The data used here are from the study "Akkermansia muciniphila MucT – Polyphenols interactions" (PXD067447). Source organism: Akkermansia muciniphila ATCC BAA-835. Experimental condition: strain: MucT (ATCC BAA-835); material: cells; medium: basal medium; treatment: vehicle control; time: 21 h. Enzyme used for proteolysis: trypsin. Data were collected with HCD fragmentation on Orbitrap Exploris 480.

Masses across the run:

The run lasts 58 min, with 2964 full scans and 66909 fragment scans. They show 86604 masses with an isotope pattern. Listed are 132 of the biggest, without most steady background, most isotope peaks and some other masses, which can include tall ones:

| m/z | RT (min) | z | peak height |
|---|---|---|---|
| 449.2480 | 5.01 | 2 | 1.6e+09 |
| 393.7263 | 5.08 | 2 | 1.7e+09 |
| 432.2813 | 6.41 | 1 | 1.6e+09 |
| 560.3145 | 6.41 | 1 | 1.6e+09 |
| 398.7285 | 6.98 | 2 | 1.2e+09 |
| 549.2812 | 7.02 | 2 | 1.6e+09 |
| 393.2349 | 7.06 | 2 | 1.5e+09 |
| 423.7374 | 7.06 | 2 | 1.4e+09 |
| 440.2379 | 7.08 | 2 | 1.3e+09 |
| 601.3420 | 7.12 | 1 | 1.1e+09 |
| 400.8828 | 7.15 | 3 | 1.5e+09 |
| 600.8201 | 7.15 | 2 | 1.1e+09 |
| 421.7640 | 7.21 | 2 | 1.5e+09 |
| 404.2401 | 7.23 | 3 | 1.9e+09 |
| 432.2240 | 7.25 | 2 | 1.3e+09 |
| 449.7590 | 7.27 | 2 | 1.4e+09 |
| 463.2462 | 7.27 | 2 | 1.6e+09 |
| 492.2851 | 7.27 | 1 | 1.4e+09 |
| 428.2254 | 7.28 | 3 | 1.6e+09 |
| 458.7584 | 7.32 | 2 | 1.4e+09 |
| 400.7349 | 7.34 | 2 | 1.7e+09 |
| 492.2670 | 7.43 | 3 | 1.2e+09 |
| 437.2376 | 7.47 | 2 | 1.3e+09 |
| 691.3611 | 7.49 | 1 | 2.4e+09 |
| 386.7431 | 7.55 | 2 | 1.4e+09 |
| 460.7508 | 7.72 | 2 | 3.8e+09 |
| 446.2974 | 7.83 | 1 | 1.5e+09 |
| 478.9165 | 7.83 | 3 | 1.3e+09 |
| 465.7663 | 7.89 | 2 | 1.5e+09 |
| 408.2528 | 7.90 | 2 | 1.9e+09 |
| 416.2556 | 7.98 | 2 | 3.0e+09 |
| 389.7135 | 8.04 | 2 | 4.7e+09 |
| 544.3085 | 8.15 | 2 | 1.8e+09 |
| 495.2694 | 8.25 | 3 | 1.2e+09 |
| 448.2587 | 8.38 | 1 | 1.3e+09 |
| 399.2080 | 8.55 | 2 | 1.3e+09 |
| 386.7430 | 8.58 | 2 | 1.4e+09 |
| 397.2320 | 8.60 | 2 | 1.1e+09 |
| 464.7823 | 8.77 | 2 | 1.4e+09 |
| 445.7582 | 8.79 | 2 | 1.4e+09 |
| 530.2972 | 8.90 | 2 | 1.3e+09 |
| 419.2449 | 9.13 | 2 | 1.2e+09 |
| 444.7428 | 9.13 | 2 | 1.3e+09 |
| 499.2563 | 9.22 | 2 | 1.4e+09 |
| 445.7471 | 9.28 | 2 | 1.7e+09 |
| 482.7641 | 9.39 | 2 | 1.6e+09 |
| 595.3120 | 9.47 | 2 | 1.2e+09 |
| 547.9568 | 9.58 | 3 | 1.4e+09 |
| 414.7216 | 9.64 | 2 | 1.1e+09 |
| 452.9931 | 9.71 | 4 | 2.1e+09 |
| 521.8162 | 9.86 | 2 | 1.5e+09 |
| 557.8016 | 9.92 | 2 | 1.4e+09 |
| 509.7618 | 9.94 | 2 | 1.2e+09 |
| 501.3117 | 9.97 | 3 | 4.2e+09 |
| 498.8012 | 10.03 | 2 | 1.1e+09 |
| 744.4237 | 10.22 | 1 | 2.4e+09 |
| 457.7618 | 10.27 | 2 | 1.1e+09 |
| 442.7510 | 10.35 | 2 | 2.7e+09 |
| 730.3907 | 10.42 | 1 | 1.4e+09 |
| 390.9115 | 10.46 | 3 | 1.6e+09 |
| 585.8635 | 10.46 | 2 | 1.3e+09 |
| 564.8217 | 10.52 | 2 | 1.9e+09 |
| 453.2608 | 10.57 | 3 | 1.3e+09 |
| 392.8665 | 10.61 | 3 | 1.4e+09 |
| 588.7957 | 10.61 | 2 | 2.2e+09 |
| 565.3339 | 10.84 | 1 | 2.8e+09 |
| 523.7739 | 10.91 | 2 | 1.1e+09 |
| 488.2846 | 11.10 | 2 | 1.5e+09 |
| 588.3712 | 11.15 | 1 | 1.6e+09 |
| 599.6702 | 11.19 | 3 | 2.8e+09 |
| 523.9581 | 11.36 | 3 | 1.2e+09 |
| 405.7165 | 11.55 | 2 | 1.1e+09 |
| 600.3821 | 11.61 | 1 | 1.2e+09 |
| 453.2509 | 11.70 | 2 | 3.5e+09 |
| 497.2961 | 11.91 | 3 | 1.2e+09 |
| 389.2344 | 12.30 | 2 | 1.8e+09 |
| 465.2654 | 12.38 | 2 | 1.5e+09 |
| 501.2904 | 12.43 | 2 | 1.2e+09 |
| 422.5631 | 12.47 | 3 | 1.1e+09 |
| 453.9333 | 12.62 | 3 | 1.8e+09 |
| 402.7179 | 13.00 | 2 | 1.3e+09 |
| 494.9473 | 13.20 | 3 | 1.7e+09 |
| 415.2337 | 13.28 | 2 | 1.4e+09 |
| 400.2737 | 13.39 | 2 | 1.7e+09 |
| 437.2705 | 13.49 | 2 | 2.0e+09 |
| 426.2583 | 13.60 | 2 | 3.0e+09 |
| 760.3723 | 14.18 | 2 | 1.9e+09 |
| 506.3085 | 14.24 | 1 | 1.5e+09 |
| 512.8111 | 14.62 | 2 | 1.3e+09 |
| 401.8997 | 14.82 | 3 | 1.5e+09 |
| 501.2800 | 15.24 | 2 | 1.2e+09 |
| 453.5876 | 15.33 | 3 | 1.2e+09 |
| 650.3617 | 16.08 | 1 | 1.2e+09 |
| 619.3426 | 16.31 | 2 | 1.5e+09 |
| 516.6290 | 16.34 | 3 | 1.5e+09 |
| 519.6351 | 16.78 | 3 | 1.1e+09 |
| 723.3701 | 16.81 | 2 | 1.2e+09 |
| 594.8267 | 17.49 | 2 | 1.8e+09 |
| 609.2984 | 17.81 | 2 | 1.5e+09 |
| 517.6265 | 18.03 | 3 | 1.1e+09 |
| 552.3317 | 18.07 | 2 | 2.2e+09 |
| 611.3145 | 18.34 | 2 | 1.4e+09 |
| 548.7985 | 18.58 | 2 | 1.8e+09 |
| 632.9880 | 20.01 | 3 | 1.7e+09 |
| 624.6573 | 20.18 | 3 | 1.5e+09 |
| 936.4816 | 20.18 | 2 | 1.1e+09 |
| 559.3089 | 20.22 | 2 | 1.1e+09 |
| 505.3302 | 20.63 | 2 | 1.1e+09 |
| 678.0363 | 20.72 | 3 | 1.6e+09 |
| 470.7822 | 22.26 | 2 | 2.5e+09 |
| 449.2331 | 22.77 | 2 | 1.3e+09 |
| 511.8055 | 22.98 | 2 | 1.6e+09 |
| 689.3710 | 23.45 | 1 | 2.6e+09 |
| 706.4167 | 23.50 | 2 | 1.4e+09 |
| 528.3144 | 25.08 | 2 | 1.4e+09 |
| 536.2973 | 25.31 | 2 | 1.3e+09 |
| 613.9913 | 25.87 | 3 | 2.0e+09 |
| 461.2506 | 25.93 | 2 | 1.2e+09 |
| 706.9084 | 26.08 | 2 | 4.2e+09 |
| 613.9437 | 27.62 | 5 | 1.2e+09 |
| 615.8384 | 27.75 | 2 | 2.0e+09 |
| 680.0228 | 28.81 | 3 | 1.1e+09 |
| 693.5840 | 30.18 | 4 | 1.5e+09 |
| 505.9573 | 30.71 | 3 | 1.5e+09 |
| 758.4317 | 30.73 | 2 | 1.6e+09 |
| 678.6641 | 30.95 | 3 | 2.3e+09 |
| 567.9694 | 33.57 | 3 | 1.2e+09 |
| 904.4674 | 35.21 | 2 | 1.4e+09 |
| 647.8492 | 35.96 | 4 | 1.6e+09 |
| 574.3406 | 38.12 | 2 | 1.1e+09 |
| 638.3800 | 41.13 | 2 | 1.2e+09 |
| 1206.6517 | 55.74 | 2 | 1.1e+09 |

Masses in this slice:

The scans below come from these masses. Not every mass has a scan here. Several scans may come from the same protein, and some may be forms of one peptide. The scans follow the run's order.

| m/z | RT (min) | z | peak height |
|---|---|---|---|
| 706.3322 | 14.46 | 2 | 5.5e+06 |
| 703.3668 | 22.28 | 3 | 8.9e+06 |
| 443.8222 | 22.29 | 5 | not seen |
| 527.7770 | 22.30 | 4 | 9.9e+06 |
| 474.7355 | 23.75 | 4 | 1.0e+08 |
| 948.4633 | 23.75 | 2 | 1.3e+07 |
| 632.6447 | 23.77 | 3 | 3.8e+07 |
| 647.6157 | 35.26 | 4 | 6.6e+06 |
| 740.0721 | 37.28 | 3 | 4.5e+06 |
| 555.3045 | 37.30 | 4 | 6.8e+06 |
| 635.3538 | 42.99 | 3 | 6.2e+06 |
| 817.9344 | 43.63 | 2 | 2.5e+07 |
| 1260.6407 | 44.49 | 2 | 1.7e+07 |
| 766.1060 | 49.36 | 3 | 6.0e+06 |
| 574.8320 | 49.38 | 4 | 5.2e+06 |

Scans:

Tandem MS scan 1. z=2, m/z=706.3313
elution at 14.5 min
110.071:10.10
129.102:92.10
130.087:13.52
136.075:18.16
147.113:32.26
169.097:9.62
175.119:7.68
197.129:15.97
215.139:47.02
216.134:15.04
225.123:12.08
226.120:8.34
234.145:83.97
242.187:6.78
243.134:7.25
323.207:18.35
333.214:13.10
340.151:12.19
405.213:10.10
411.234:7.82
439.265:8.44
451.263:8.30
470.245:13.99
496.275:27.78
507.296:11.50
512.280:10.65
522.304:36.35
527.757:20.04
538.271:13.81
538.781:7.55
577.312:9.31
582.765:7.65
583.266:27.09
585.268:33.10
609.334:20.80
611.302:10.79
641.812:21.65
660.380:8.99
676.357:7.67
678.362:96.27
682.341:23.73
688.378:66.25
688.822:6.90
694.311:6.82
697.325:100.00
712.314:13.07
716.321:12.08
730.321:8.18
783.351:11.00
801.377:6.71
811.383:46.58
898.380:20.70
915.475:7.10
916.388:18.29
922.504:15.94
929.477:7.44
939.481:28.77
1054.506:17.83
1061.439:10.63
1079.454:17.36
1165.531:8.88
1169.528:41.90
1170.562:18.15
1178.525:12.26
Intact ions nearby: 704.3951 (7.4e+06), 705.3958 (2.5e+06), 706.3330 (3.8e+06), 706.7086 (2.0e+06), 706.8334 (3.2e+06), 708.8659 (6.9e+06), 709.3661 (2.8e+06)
Explained peaks: 129.102 [y1-H2O+] | 130.087 [y1-NH3+] | 136.075 [imm(Y)] | 147.113 [y1+] | 215.139 [a2+] | 216.134 [y2-H2O+] | 225.123 [b2-H2O+] | 234.145 [y2+] | 243.134 [b2+] | 333.214 [y3+] | 340.151 [b3-H2O+] | 470.245 [y8++] | 496.275 [y4+] | 527.757 [y9++] | 583.266 [b5-H2O+] | 585.268 [y10++] | 611.302 [y5+] | 641.812 [y11++] | 682.341 [y6+] | 697.325 [p-H2O++] | 712.314 [b6-H2O+] | 730.321 [b6+] | 783.351 [b7-H2O+] | 811.383 [y7+] | 898.380 [b8-H2O+] | 916.388 [b8+] | 939.481 [y8+] | 1054.506 [y9+] | 1061.439 [b9-H2O+] | 1079.454 [b9+] | 1169.528 [y10+] | 1178.525 [b10+]
Proposed peptide: ELDDKEADYVSK
Chance of being right: 0.99
Other possibilities: none close
Protein: Non-specific serine/threonine protein kinase (Amuc_1769, B2UMN1)

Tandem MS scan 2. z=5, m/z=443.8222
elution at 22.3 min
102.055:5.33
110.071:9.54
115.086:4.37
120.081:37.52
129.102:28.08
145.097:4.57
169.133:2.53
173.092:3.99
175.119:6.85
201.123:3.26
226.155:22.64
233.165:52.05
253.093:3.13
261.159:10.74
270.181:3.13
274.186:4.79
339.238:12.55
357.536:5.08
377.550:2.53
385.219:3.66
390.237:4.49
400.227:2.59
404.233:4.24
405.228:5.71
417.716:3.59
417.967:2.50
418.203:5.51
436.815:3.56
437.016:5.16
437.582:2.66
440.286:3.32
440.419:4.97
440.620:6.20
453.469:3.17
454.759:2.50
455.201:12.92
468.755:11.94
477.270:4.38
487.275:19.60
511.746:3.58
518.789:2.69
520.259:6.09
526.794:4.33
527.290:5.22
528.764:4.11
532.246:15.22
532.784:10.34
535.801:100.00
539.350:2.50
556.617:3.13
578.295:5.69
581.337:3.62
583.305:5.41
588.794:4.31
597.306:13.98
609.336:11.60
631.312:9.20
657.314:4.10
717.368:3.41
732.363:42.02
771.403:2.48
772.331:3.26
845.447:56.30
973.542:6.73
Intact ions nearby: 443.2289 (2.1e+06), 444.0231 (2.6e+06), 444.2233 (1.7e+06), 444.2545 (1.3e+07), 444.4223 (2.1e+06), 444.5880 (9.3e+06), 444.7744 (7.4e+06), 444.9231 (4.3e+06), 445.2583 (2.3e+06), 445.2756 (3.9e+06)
Explained peaks: 102.055 [imm(E)] | 110.071 [imm(H)] | 120.081 [imm(F)] | 175.119 [y1+] | 274.186 [y2+] | 404.233 [b6++] | 405.228 [y3+] | 440.419 [p-NH3^5] | 440.620 [p-NH3^5 M+1] | 455.201 [y7++] | 468.755 [b7++] | 511.746 [y8++] | 520.259 [y4+] | 532.784 [b8++] | 588.794 [b9-NH3++] | 597.306 [b9++] | 657.314 [y5+] | 772.331 [y6+]
Proposed peptide: YRRFAIEQEIHDHDMVR
Chance of being right: 0.99
Other possibilities: none close
Protein: Non-specific serine/threonine protein kinase (Amuc_1769, B2UMN1)
Likely co-fragmented peptide: LFPKITVNNER/3 at m/z 444.25, with 261.159 [b2+] | 418.203 [y3+] | 532.246 [y4+] | 631.312 [y5+] | 732.363 [y6+] | 845.447 [y7+] | 973.542 [y8+]

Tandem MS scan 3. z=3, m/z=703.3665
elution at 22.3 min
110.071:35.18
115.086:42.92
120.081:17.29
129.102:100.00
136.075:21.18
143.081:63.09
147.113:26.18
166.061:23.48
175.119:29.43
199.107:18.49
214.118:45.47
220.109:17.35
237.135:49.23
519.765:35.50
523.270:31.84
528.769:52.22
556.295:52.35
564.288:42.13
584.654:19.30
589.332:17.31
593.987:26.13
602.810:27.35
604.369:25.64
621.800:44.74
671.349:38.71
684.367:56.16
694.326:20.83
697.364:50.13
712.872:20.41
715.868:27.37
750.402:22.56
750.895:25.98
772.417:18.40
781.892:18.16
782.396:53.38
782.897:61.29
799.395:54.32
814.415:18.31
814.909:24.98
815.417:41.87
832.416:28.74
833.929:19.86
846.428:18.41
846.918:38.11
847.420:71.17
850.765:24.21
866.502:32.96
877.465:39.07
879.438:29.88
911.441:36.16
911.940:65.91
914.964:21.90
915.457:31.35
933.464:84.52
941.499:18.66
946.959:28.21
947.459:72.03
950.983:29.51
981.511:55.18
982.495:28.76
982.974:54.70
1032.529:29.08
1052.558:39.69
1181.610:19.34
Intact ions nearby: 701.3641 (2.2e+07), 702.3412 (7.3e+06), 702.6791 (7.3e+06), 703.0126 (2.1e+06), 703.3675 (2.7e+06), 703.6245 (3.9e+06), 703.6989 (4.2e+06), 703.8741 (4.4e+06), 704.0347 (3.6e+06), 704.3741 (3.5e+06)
Explained peaks: 129.102 [y1-H2O+] | 136.075 [imm(Y)] | 147.113 [y1+] | 519.765 [b9-H2O++] | 528.769 [b9++] | 564.288 [b10++] | 604.369 [y5+] | 621.800 [b11++] | 684.367 [b6+] | 694.326 [b12-H2O++] | 697.364 [p-H2O+++] | 712.872 [y12++] | 799.395 [b7+] | 866.502 [y7+] | 981.511 [y8+] | 1052.558 [y9+] | 1181.610 [y10+]
Proposed peptide: LGRELDDKEADYVSKLEK
Chance of being right: 0.90
Other possibilities: none close
Protein: Non-specific serine/threonine protein kinase (Amuc_1769, B2UMN1)
Likely co-fragmented peptide: VHGGALALTHKSLHEDIVTQDDVSIR/4 at m/z 703.63, with 175.119 [y1+] | 237.135 [b2+] | 589.332 [y5+] | 832.416 [y7+] | 933.464 [y8+] | 1032.529 [y9+]

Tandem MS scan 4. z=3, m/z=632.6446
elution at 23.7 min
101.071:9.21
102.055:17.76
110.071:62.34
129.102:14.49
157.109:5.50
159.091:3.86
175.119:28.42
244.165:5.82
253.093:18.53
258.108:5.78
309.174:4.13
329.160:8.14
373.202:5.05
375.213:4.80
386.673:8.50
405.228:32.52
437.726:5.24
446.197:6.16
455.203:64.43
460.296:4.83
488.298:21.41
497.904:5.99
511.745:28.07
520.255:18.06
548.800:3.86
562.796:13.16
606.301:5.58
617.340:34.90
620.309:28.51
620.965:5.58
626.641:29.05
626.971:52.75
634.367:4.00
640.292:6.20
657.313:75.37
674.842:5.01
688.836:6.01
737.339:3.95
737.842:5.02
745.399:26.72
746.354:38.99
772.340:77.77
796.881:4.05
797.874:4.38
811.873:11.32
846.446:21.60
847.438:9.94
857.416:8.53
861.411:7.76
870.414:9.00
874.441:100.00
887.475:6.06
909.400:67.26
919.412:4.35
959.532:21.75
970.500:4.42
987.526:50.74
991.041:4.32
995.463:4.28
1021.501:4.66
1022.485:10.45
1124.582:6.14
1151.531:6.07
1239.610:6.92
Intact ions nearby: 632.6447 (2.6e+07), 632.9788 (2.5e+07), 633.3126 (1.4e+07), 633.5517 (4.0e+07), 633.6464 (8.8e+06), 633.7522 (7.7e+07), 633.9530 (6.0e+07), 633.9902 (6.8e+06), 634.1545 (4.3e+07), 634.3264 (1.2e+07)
Compared with scan 2, the neutral mass is about 319.16 Da lighter. The peaks in common include scan 2's y1+, y3+, y4+, y5+, y6+, y7++ and y8++. Moved by the same mass, divided by the ion's charge: scan 2's b7++ to 309.174 (b5++ here), b8++ to 373.202 (b6++ here), b9++ to 437.726 (b7++ here).
Explained peaks: 101.071 [imm(Q)] | 102.055 [imm(E)] | 110.071 [imm(H)] | 157.109 [y1-H2O+] | 175.119 [y1+] | 253.093 [int(HD)] | 258.108 [int(EQ)] | 309.174 [b5++] | 329.160 [y5++] | 373.202 [b6++] | 375.213 [b3+] | 386.673 [y6++] | 405.228 [y3+] | 437.726 [b7++] | 446.197 [y7-H2O++] | 455.203 [y7++] | 488.298 [b4+] | 511.745 [y8++] | 520.255 [y4+] | 562.796 [b9++] | 617.340 [b5+] | 620.309 [b10++] | 626.641 [p-H2O+++] | 626.971 [p-NH3+++] | 640.292 [y10++] | 657.313 [y5+] | 688.836 [b11++] | 737.842 [b12-NH3++] | 745.399 [b6+] | 746.354 [b12++] | 772.340 [y6+] | 796.881 [y13++] | 811.873 [b13++] | 846.446 [a7+] | 857.416 [b7-NH3+] | 861.411 [b14++] | 870.414 [y14++] | 874.441 [b7+] | 909.400 [y7+] | 959.532 [a8+] | 970.500 [b8-NH3+] | 987.526 [b8+] | 1022.485 [y8+] | 1124.582 [b9+] | 1151.531 [y9+] | 1239.610 [b10+]
Proposed peptide: RFAIEQEIHDHDMVR
Chance of being right: 0.99
Other possibilities: none close
Protein: Non-specific serine/threonine protein kinase (Amuc_1769, B2UMN1)

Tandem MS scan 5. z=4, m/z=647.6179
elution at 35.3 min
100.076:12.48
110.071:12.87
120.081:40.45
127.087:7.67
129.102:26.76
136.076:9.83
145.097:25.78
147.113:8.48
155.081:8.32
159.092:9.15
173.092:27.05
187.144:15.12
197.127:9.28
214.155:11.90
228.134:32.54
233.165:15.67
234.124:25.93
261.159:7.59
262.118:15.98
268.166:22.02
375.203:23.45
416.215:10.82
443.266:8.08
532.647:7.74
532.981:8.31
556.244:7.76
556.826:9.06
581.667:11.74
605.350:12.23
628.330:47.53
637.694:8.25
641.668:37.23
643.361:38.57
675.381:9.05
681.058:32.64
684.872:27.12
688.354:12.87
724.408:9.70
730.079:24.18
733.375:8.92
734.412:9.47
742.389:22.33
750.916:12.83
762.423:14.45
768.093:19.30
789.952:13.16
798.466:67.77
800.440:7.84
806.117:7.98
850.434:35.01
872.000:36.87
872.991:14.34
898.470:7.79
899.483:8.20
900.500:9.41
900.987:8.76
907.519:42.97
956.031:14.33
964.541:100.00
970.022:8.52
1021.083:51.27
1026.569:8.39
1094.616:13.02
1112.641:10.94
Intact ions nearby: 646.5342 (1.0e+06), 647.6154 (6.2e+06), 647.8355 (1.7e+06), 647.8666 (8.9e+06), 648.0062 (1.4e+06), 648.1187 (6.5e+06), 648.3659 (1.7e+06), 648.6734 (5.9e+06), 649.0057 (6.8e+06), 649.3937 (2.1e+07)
Explained peaks: 120.081 [imm(F)] | 129.102 [y1-H2O+] | 145.097 [a2+] | 147.113 [y1+] | 155.081 [b2-H2O+] | 173.092 [b2+] | 228.134 [int(LN)] | 233.165 [int(FL-CO)] | 234.124 [int(NF-CO)] | 261.159 [int(FL)] | 262.118 [int(NF)] | 268.166 [b3-H2O+] | 375.203 [int(LNF)] | 532.647 [y13+++] | 532.981 [y13+++ M+1] | 581.667 [y14+++] | 605.350 [y15+++] | 643.361 [y16+++] | 681.058 [y17+++] | 730.079 [y18+++] | 768.093 [y19+++] | 789.952 [y13-NH3++] | 798.466 [y13++] | 872.000 [y14++] | 907.519 [y15++] | 956.031 [y16-NH3++] | 964.541 [y16++] | 1021.083 [y17++] | 1094.616 [y18++]
Proposed peptide: ATLNFLNAFPEEIRLRGEKLQK
Chance of being right: 0.90
Other possibilities: none close
Protein: Non-specific serine/threonine protein kinase (Amuc_1769, B2UMN1)

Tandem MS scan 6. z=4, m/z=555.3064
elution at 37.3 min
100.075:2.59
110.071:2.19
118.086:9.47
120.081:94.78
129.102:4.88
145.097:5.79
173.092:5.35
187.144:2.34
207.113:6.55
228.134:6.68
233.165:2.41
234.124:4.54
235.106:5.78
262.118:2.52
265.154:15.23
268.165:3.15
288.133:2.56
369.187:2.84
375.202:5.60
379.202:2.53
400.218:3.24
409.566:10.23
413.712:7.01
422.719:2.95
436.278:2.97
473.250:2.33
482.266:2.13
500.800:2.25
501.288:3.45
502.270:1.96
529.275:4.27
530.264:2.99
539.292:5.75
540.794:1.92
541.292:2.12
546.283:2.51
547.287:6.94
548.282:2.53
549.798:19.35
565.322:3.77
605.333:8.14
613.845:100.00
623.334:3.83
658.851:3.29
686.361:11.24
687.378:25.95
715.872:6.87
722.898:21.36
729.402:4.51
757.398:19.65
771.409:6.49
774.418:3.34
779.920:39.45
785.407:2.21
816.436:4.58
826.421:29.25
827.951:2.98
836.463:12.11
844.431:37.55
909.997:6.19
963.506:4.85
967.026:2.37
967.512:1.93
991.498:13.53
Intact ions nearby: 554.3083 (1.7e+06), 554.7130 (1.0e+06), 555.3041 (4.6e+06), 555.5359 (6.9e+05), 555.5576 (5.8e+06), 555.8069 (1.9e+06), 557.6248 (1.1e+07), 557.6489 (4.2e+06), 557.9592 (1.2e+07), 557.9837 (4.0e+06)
Compared with scan 5, this peptide measures about 369.25 Da lighter. Recurring here: that scan's b2+. Moved by the same mass, divided by the ion's charge: that scan's y13++ to 613.845 (y10++ here), y13+++ to 409.566 (y10+++ here), y14++ to 687.378 (y11++ here), y15++ to 722.898 (y12++ here), y15+++ to 482.266 (y12+++ here).
Explained peaks: 120.081 [imm(F)] | 129.102 [y1-H2O+] | 145.097 [a2+] | 173.092 [b2+] | 228.134 [int(LN)] | 234.124 [int(NF-CO)] | 262.118 [int(NF)] | 268.165 [b3-H2O+] | 375.202 [int(LNF)] | 400.218 [b4+] | 409.566 [y10+++] | 436.278 [y7++] | 482.266 [y12+++] | 500.800 [y8++] | 529.275 [b5-H2O+] | 530.264 [b5-NH3+] | 547.287 [b5+] | 565.322 [y9++] | 605.333 [y10-NH3++] | 613.845 [y10++] | 687.378 [y11++] | 722.898 [y12++] | 771.409 [y13-NH3++] | 774.418 [b7+] | 779.920 [y13++] | 827.951 [y14-NH3++] | 836.463 [y14++] | 909.997 [y15++] | 967.026 [y16++]
Proposed peptide: ATLNFLNAFPEEIRLRGEK
Chance of being right: 0.99
Other possibilities: none close
Protein: Non-specific serine/threonine protein kinase (Amuc_1769, B2UMN1)
Likely co-fragmented peptide: RPDIGFASFV/2 at m/z 554.79, with 118.086 [y1+] | 265.154 [y2+] | 369.187 [b3+] | 539.292 [b5+] | 686.361 [b6+] | 757.398 [b7+] | 844.431 [b8+] | 991.498 [b9+]

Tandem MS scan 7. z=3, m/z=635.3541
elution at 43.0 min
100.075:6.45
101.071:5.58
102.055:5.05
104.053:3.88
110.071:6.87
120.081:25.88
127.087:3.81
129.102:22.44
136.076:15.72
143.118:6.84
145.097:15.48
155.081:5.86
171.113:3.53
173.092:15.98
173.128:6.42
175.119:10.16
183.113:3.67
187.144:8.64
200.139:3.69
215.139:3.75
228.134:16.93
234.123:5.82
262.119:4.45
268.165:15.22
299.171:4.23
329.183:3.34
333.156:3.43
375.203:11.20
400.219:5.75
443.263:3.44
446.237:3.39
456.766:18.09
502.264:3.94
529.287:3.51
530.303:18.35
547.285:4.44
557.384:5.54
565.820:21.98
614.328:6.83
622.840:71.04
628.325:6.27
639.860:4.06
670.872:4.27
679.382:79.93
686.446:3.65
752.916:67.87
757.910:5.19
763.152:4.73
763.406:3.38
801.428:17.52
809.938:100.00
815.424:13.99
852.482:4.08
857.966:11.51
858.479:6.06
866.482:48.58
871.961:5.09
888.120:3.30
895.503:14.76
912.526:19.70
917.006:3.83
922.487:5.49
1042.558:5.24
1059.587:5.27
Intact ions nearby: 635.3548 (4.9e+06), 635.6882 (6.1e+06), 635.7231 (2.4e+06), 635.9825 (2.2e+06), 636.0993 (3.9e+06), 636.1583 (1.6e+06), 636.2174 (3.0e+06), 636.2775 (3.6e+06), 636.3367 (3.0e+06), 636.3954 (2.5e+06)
Against scan 6, this peptide measures about 314.16 Da lighter. The peaks in common include scan 6's b2+, b4+ and b5+. Moved by the same mass, divided by the ion's charge: that scan's y10++ to 456.766 (y7++ here), y11++ to 530.303 (y8++ here), y12++ to 565.820 (y9++ here), y13++ to 622.840 (y10++ here), y14++ to 679.382 (y11++ here).
Explained peaks: 102.055 [imm(E)] | 120.081 [imm(F)] | 145.097 [a2+] | 155.081 [b2-H2O+] | 173.092 [b2+] | 175.119 [y1+] | 187.144 [int(TL-CO)] | 200.139 [int(LN-CO)] | 215.139 [int(TL)] | 228.134 [int(LN)] | 234.123 [int(NF-CO)] | 262.119 [int(NF)] | 268.165 [b3-H2O+] | 299.171 [int(LNA)] | 329.183 [int(TLN)] | 333.156 [int(NAF)] | 375.203 [int(LNF)] | 400.219 [b4+] | 446.237 [int(FLNA)] | 456.766 [y7++] | 530.303 [y8++] | 547.285 [b5+] | 557.384 [y4+] | 565.820 [y9++] | 614.328 [y10-NH3++] | 622.840 [y10++] | 670.872 [y11-NH3++] | 679.382 [y11++] | 752.916 [y12++] | 801.428 [y13-NH3++] | 809.938 [y13++] | 857.966 [y14-NH3++] | 866.482 [y14++] | 895.503 [y7-NH3+] | 912.526 [y7+] | 917.006 [y15++] | 1042.558 [y8-NH3+] | 1059.587 [y8+]
Proposed peptide: ATLNFLNAFPEEIRLR
Chance of being right: 0.99
Other possibilities: none close
Protein: Non-specific serine/threonine protein kinase (Amuc_1769, B2UMN1)

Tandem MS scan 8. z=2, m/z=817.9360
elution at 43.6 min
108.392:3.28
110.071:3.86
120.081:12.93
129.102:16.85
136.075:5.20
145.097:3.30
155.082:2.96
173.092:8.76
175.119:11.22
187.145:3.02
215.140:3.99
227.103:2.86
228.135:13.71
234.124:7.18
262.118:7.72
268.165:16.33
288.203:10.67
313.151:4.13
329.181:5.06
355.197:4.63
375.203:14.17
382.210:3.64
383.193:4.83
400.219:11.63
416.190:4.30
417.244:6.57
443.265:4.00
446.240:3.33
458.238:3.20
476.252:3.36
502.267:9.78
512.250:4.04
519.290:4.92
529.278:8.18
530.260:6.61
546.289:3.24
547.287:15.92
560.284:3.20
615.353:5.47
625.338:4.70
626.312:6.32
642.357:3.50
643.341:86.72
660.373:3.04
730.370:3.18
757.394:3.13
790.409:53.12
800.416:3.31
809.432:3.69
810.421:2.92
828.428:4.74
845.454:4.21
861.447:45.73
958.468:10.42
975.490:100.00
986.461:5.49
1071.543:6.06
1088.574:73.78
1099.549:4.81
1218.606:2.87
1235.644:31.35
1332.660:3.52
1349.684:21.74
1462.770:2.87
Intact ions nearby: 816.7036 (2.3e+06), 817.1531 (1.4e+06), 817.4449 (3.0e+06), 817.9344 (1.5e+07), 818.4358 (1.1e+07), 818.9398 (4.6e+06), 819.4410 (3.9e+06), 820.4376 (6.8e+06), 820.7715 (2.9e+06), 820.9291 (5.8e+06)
Relative to scan 7, this peptide measures about 269.18 Da lighter. The peaks in common include that scan's b2+, b4+, b5+ and y1+. Moved by the same mass: that scan's y4+ to 288.203 (y2+ here), y7+ to 643.341 (y5+ here), y8+ to 790.409 (y6+ here).
Explained peaks: 120.081 [imm(F)] | 145.097 [a2+] | 155.082 [b2-H2O+] | 173.092 [b2+] | 175.119 [y1+] | 187.145 [int(TL-CO)] | 215.140 [int(TL)] | 227.103 [int(PE)] | 228.135 [int(LN)] | 234.124 [int(NF-CO)] | 262.118 [int(NF)] | 268.165 [b3-H2O+] | 288.203 [y2+] | 329.181 [int(TLN)] | 375.203 [int(LNF)] | 382.210 [b4-H2O+] | 383.193 [b4-NH3+] | 400.219 [b4+] | 417.244 [y3+] | 446.240 [int(FLNA)] | 476.252 [int(TLNF)] | 519.290 [a5+] | 529.278 [b5-H2O+] | 530.260 [b5-NH3+] | 546.289 [y4+] | 547.287 [b5+] | 626.312 [y5-NH3+] | 642.357 [b6-H2O+] | 643.341 [y5+] | 660.373 [b6+] | 757.394 [b7-NH3+] | 790.409 [y6+] | 828.428 [b8-NH3+] | 845.454 [b8+] | 861.447 [y7+] | 958.468 [y8-NH3+] | 975.490 [y8+] | 1088.574 [y9+] | 1218.606 [b11+] | 1235.644 [y10+] | 1332.660 [y11-NH3+] | 1349.684 [y11+] | 1462.770 [y12+]
Proposed peptide: ATLNFLNAFPEEIR
Chance of being right: 0.90
Other possibilities: none close
Protein: Non-specific serine/threonine protein kinase (Amuc_1769, B2UMN1)

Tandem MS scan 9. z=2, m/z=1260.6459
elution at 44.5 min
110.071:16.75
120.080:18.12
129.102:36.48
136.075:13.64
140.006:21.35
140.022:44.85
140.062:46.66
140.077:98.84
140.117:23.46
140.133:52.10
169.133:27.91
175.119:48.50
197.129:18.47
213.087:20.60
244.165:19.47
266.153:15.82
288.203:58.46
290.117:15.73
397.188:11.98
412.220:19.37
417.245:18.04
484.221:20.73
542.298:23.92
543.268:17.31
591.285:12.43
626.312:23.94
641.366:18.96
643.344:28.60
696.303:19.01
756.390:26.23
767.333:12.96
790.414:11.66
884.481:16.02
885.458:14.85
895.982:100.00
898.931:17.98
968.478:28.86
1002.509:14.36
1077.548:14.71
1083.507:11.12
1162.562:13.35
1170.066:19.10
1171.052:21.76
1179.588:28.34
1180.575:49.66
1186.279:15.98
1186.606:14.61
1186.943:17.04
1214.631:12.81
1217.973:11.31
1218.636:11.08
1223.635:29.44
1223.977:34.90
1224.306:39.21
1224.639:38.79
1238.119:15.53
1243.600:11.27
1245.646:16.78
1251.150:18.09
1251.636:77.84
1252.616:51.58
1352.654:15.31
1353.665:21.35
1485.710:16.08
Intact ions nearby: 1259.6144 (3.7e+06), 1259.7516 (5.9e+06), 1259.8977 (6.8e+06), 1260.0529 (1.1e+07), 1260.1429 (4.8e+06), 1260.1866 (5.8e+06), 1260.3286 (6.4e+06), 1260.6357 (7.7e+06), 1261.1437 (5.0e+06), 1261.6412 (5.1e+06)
Explained peaks: 120.080 [imm(F)] | 175.119 [y1+] | 288.203 [y2+] | 290.117 [b3+] | 417.245 [y3+] | 626.312 [y5-NH3+] | 643.344 [y5+] | 790.414 [y6+] | 895.982 [y15++] | 1251.636 [p-NH3++]
Proposed peptide: SMALNPDRATLNFLNAFPEEIR with an M+1 precursor
Chance of being right: 0.90
Other possibilities: none close
Protein: Non-specific serine/threonine protein kinase (Amuc_1769, B2UMN1)

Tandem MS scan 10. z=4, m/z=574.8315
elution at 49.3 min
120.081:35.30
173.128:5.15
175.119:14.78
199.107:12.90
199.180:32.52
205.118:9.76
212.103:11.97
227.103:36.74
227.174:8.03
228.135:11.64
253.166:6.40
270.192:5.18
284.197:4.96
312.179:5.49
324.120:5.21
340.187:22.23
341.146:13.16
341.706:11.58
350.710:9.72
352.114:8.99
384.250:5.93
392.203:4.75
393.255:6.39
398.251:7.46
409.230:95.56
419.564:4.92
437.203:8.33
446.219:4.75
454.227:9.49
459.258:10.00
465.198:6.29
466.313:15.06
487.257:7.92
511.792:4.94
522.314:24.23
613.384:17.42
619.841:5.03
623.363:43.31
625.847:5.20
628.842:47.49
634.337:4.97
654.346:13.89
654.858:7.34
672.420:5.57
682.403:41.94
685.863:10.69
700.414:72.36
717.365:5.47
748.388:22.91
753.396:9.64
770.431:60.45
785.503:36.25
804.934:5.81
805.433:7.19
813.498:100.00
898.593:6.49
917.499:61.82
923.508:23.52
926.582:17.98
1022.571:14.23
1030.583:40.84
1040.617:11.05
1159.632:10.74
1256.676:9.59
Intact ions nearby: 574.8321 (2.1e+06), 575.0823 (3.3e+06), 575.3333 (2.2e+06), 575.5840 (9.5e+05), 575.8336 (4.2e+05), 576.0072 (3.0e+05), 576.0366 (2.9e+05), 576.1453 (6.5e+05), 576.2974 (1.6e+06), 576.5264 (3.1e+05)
Explained peaks: 120.081 [imm(F)] | 175.119 [y1+] | 199.107 [int(PE-CO)] | 199.180 [int(II-CO)] | 205.118 [y3++] | 212.103 [int(NP)] | 227.103 [int(PE)] | 227.174 [int(II)] | 228.135 [int(IN)] | 253.166 [b2-NH3+] | 270.192 [b2+] | 312.179 [y2+] | 340.187 [int(PEL)] | 341.146 [int(NPE)] | 341.706 [b6-H2O++] | 350.710 [b6++] | 392.203 [y3-NH3+] | 398.251 [b7-H2O++] | 409.230 [y3+] | 419.564 [y10+++] | 454.227 [int(INPE)] | 459.258 [y7++] | 466.313 [b4+] | 487.257 [int(PELF)] | 522.314 [y4+] | 613.384 [b5+] | 619.841 [y10-H2O++] | 623.363 [y5+] | 628.842 [y10++] | 672.420 [a6+] | 682.403 [b6-H2O+] | 685.863 [y11++] | 700.414 [b6+] | 770.431 [y6+] | 785.503 [a7+] | 813.498 [b7+] | 898.593 [a8+] | 917.499 [y7+] | 926.582 [b8+] | 1030.583 [y8+] | 1040.617 [b9+] | 1159.632 [y9+] | 1256.676 [y10+]
Proposed peptide: LRPVFSIINPELFFTLPHR
Chance of being right: 0.99
Other possibilities: none close
Protein: Iron-containing alcohol dehydrogenase (Amuc_1566, B2ULK0)

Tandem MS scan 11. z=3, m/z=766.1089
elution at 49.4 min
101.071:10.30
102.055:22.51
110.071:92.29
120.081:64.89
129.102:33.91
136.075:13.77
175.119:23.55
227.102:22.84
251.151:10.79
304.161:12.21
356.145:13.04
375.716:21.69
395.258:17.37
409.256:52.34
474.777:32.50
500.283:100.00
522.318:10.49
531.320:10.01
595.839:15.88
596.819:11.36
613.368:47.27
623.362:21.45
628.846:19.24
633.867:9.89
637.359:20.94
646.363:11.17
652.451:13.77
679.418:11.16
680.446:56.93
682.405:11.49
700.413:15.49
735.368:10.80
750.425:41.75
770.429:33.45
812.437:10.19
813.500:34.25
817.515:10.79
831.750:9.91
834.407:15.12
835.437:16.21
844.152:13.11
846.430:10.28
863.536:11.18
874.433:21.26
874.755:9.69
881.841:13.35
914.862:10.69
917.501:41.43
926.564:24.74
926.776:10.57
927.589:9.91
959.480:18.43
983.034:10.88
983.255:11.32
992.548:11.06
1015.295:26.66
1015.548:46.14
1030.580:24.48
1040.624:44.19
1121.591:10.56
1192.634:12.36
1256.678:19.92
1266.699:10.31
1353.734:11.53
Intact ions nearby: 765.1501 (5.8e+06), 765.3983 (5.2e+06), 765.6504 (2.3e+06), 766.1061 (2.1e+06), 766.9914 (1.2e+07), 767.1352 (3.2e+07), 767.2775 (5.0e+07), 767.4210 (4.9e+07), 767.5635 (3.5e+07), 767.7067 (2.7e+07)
Same neutral mass as scan 10, at another charge and at about the same time. Shared peaks include that scan's y1+, y4+, y5+, y6+, y7+, y8+, y10+ and y10++.
Explained peaks: 102.055 [imm(E)] | 110.071 [imm(H)] | 120.081 [imm(F)] | 175.119 [y1+] | 522.318 [y4+] | 623.362 [y5+] | 628.846 [y10++] | 633.867 [b11++] | 682.405 [b6-H2O+] | 700.413 [b6+] | 735.368 [int(PELFFT)] | 770.429 [y6+] | 813.500 [b7+] | 917.501 [y7+] | 1030.580 [y8+] | 1040.624 [b9+] | 1256.678 [y10+]
Proposed peptide: LRPVFSIINPELFFTLPHR
Chance of being right: 0.90
Other possibilities: none close
Protein: Iron-containing alcohol dehydrogenase (Amuc_1566, B2ULK0)

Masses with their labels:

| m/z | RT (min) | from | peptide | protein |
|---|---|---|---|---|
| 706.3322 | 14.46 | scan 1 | ELDDKEADYVSK | Non-specific serine/threonine protein kinase (B2UMN1) |
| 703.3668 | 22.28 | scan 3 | LGRELDDKEADYVSKLEK | Non-specific serine/threonine protein kinase (B2UMN1) |
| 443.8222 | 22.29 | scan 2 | YRRFAIEQEIHDHDMVR | Non-specific serine/threonine protein kinase (B2UMN1) |
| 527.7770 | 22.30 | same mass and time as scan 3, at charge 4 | LGRELDDKEADYVSKLEK | Non-specific serine/threonine protein kinase (B2UMN1) |
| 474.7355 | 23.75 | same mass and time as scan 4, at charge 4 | RFAIEQEIHDHDMVR | Non-specific serine/threonine protein kinase (B2UMN1) |
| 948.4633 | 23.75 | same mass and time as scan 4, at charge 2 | RFAIEQEIHDHDMVR | Non-specific serine/threonine protein kinase (B2UMN1) |
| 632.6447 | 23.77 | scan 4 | RFAIEQEIHDHDMVR | Non-specific serine/threonine protein kinase (B2UMN1) |
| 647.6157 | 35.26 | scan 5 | ATLNFLNAFPEEIRLRGEKLQK | Non-specific serine/threonine protein kinase (B2UMN1) |
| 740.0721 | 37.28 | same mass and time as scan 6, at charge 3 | ATLNFLNAFPEEIRLRGEK | Non-specific serine/threonine protein kinase (B2UMN1) |
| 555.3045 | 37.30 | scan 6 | ATLNFLNAFPEEIRLRGEK | Non-specific serine/threonine protein kinase (B2UMN1) |
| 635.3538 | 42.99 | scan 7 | ATLNFLNAFPEEIRLR | Non-specific serine/threonine protein kinase (B2UMN1) |
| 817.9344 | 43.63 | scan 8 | ATLNFLNAFPEEIR | Non-specific serine/threonine protein kinase (B2UMN1) |
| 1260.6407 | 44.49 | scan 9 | SMALNPDRATLNFLNAFPEEIR with an M+1 precursor | Non-specific serine/threonine protein kinase (B2UMN1) |
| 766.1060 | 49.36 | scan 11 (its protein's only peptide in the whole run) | LRPVFSIINPELFFTLPHR | Iron-containing alcohol dehydrogenase (B2ULK0) (rests on one peptide) |
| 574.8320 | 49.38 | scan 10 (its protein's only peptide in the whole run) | LRPVFSIINPELFFTLPHR | Iron-containing alcohol dehydrogenase (B2ULK0) (rests on one peptide) |

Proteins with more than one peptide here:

- Scans 1, 2, 3, 4, 5, 6, 7, 8 and 9: 9 peptides of Non-specific serine/threonine protein kinase (Amuc_1769, B2UMN1). These scans cover residues 2-31, 117-134 and 136-152 of its 1171 residues.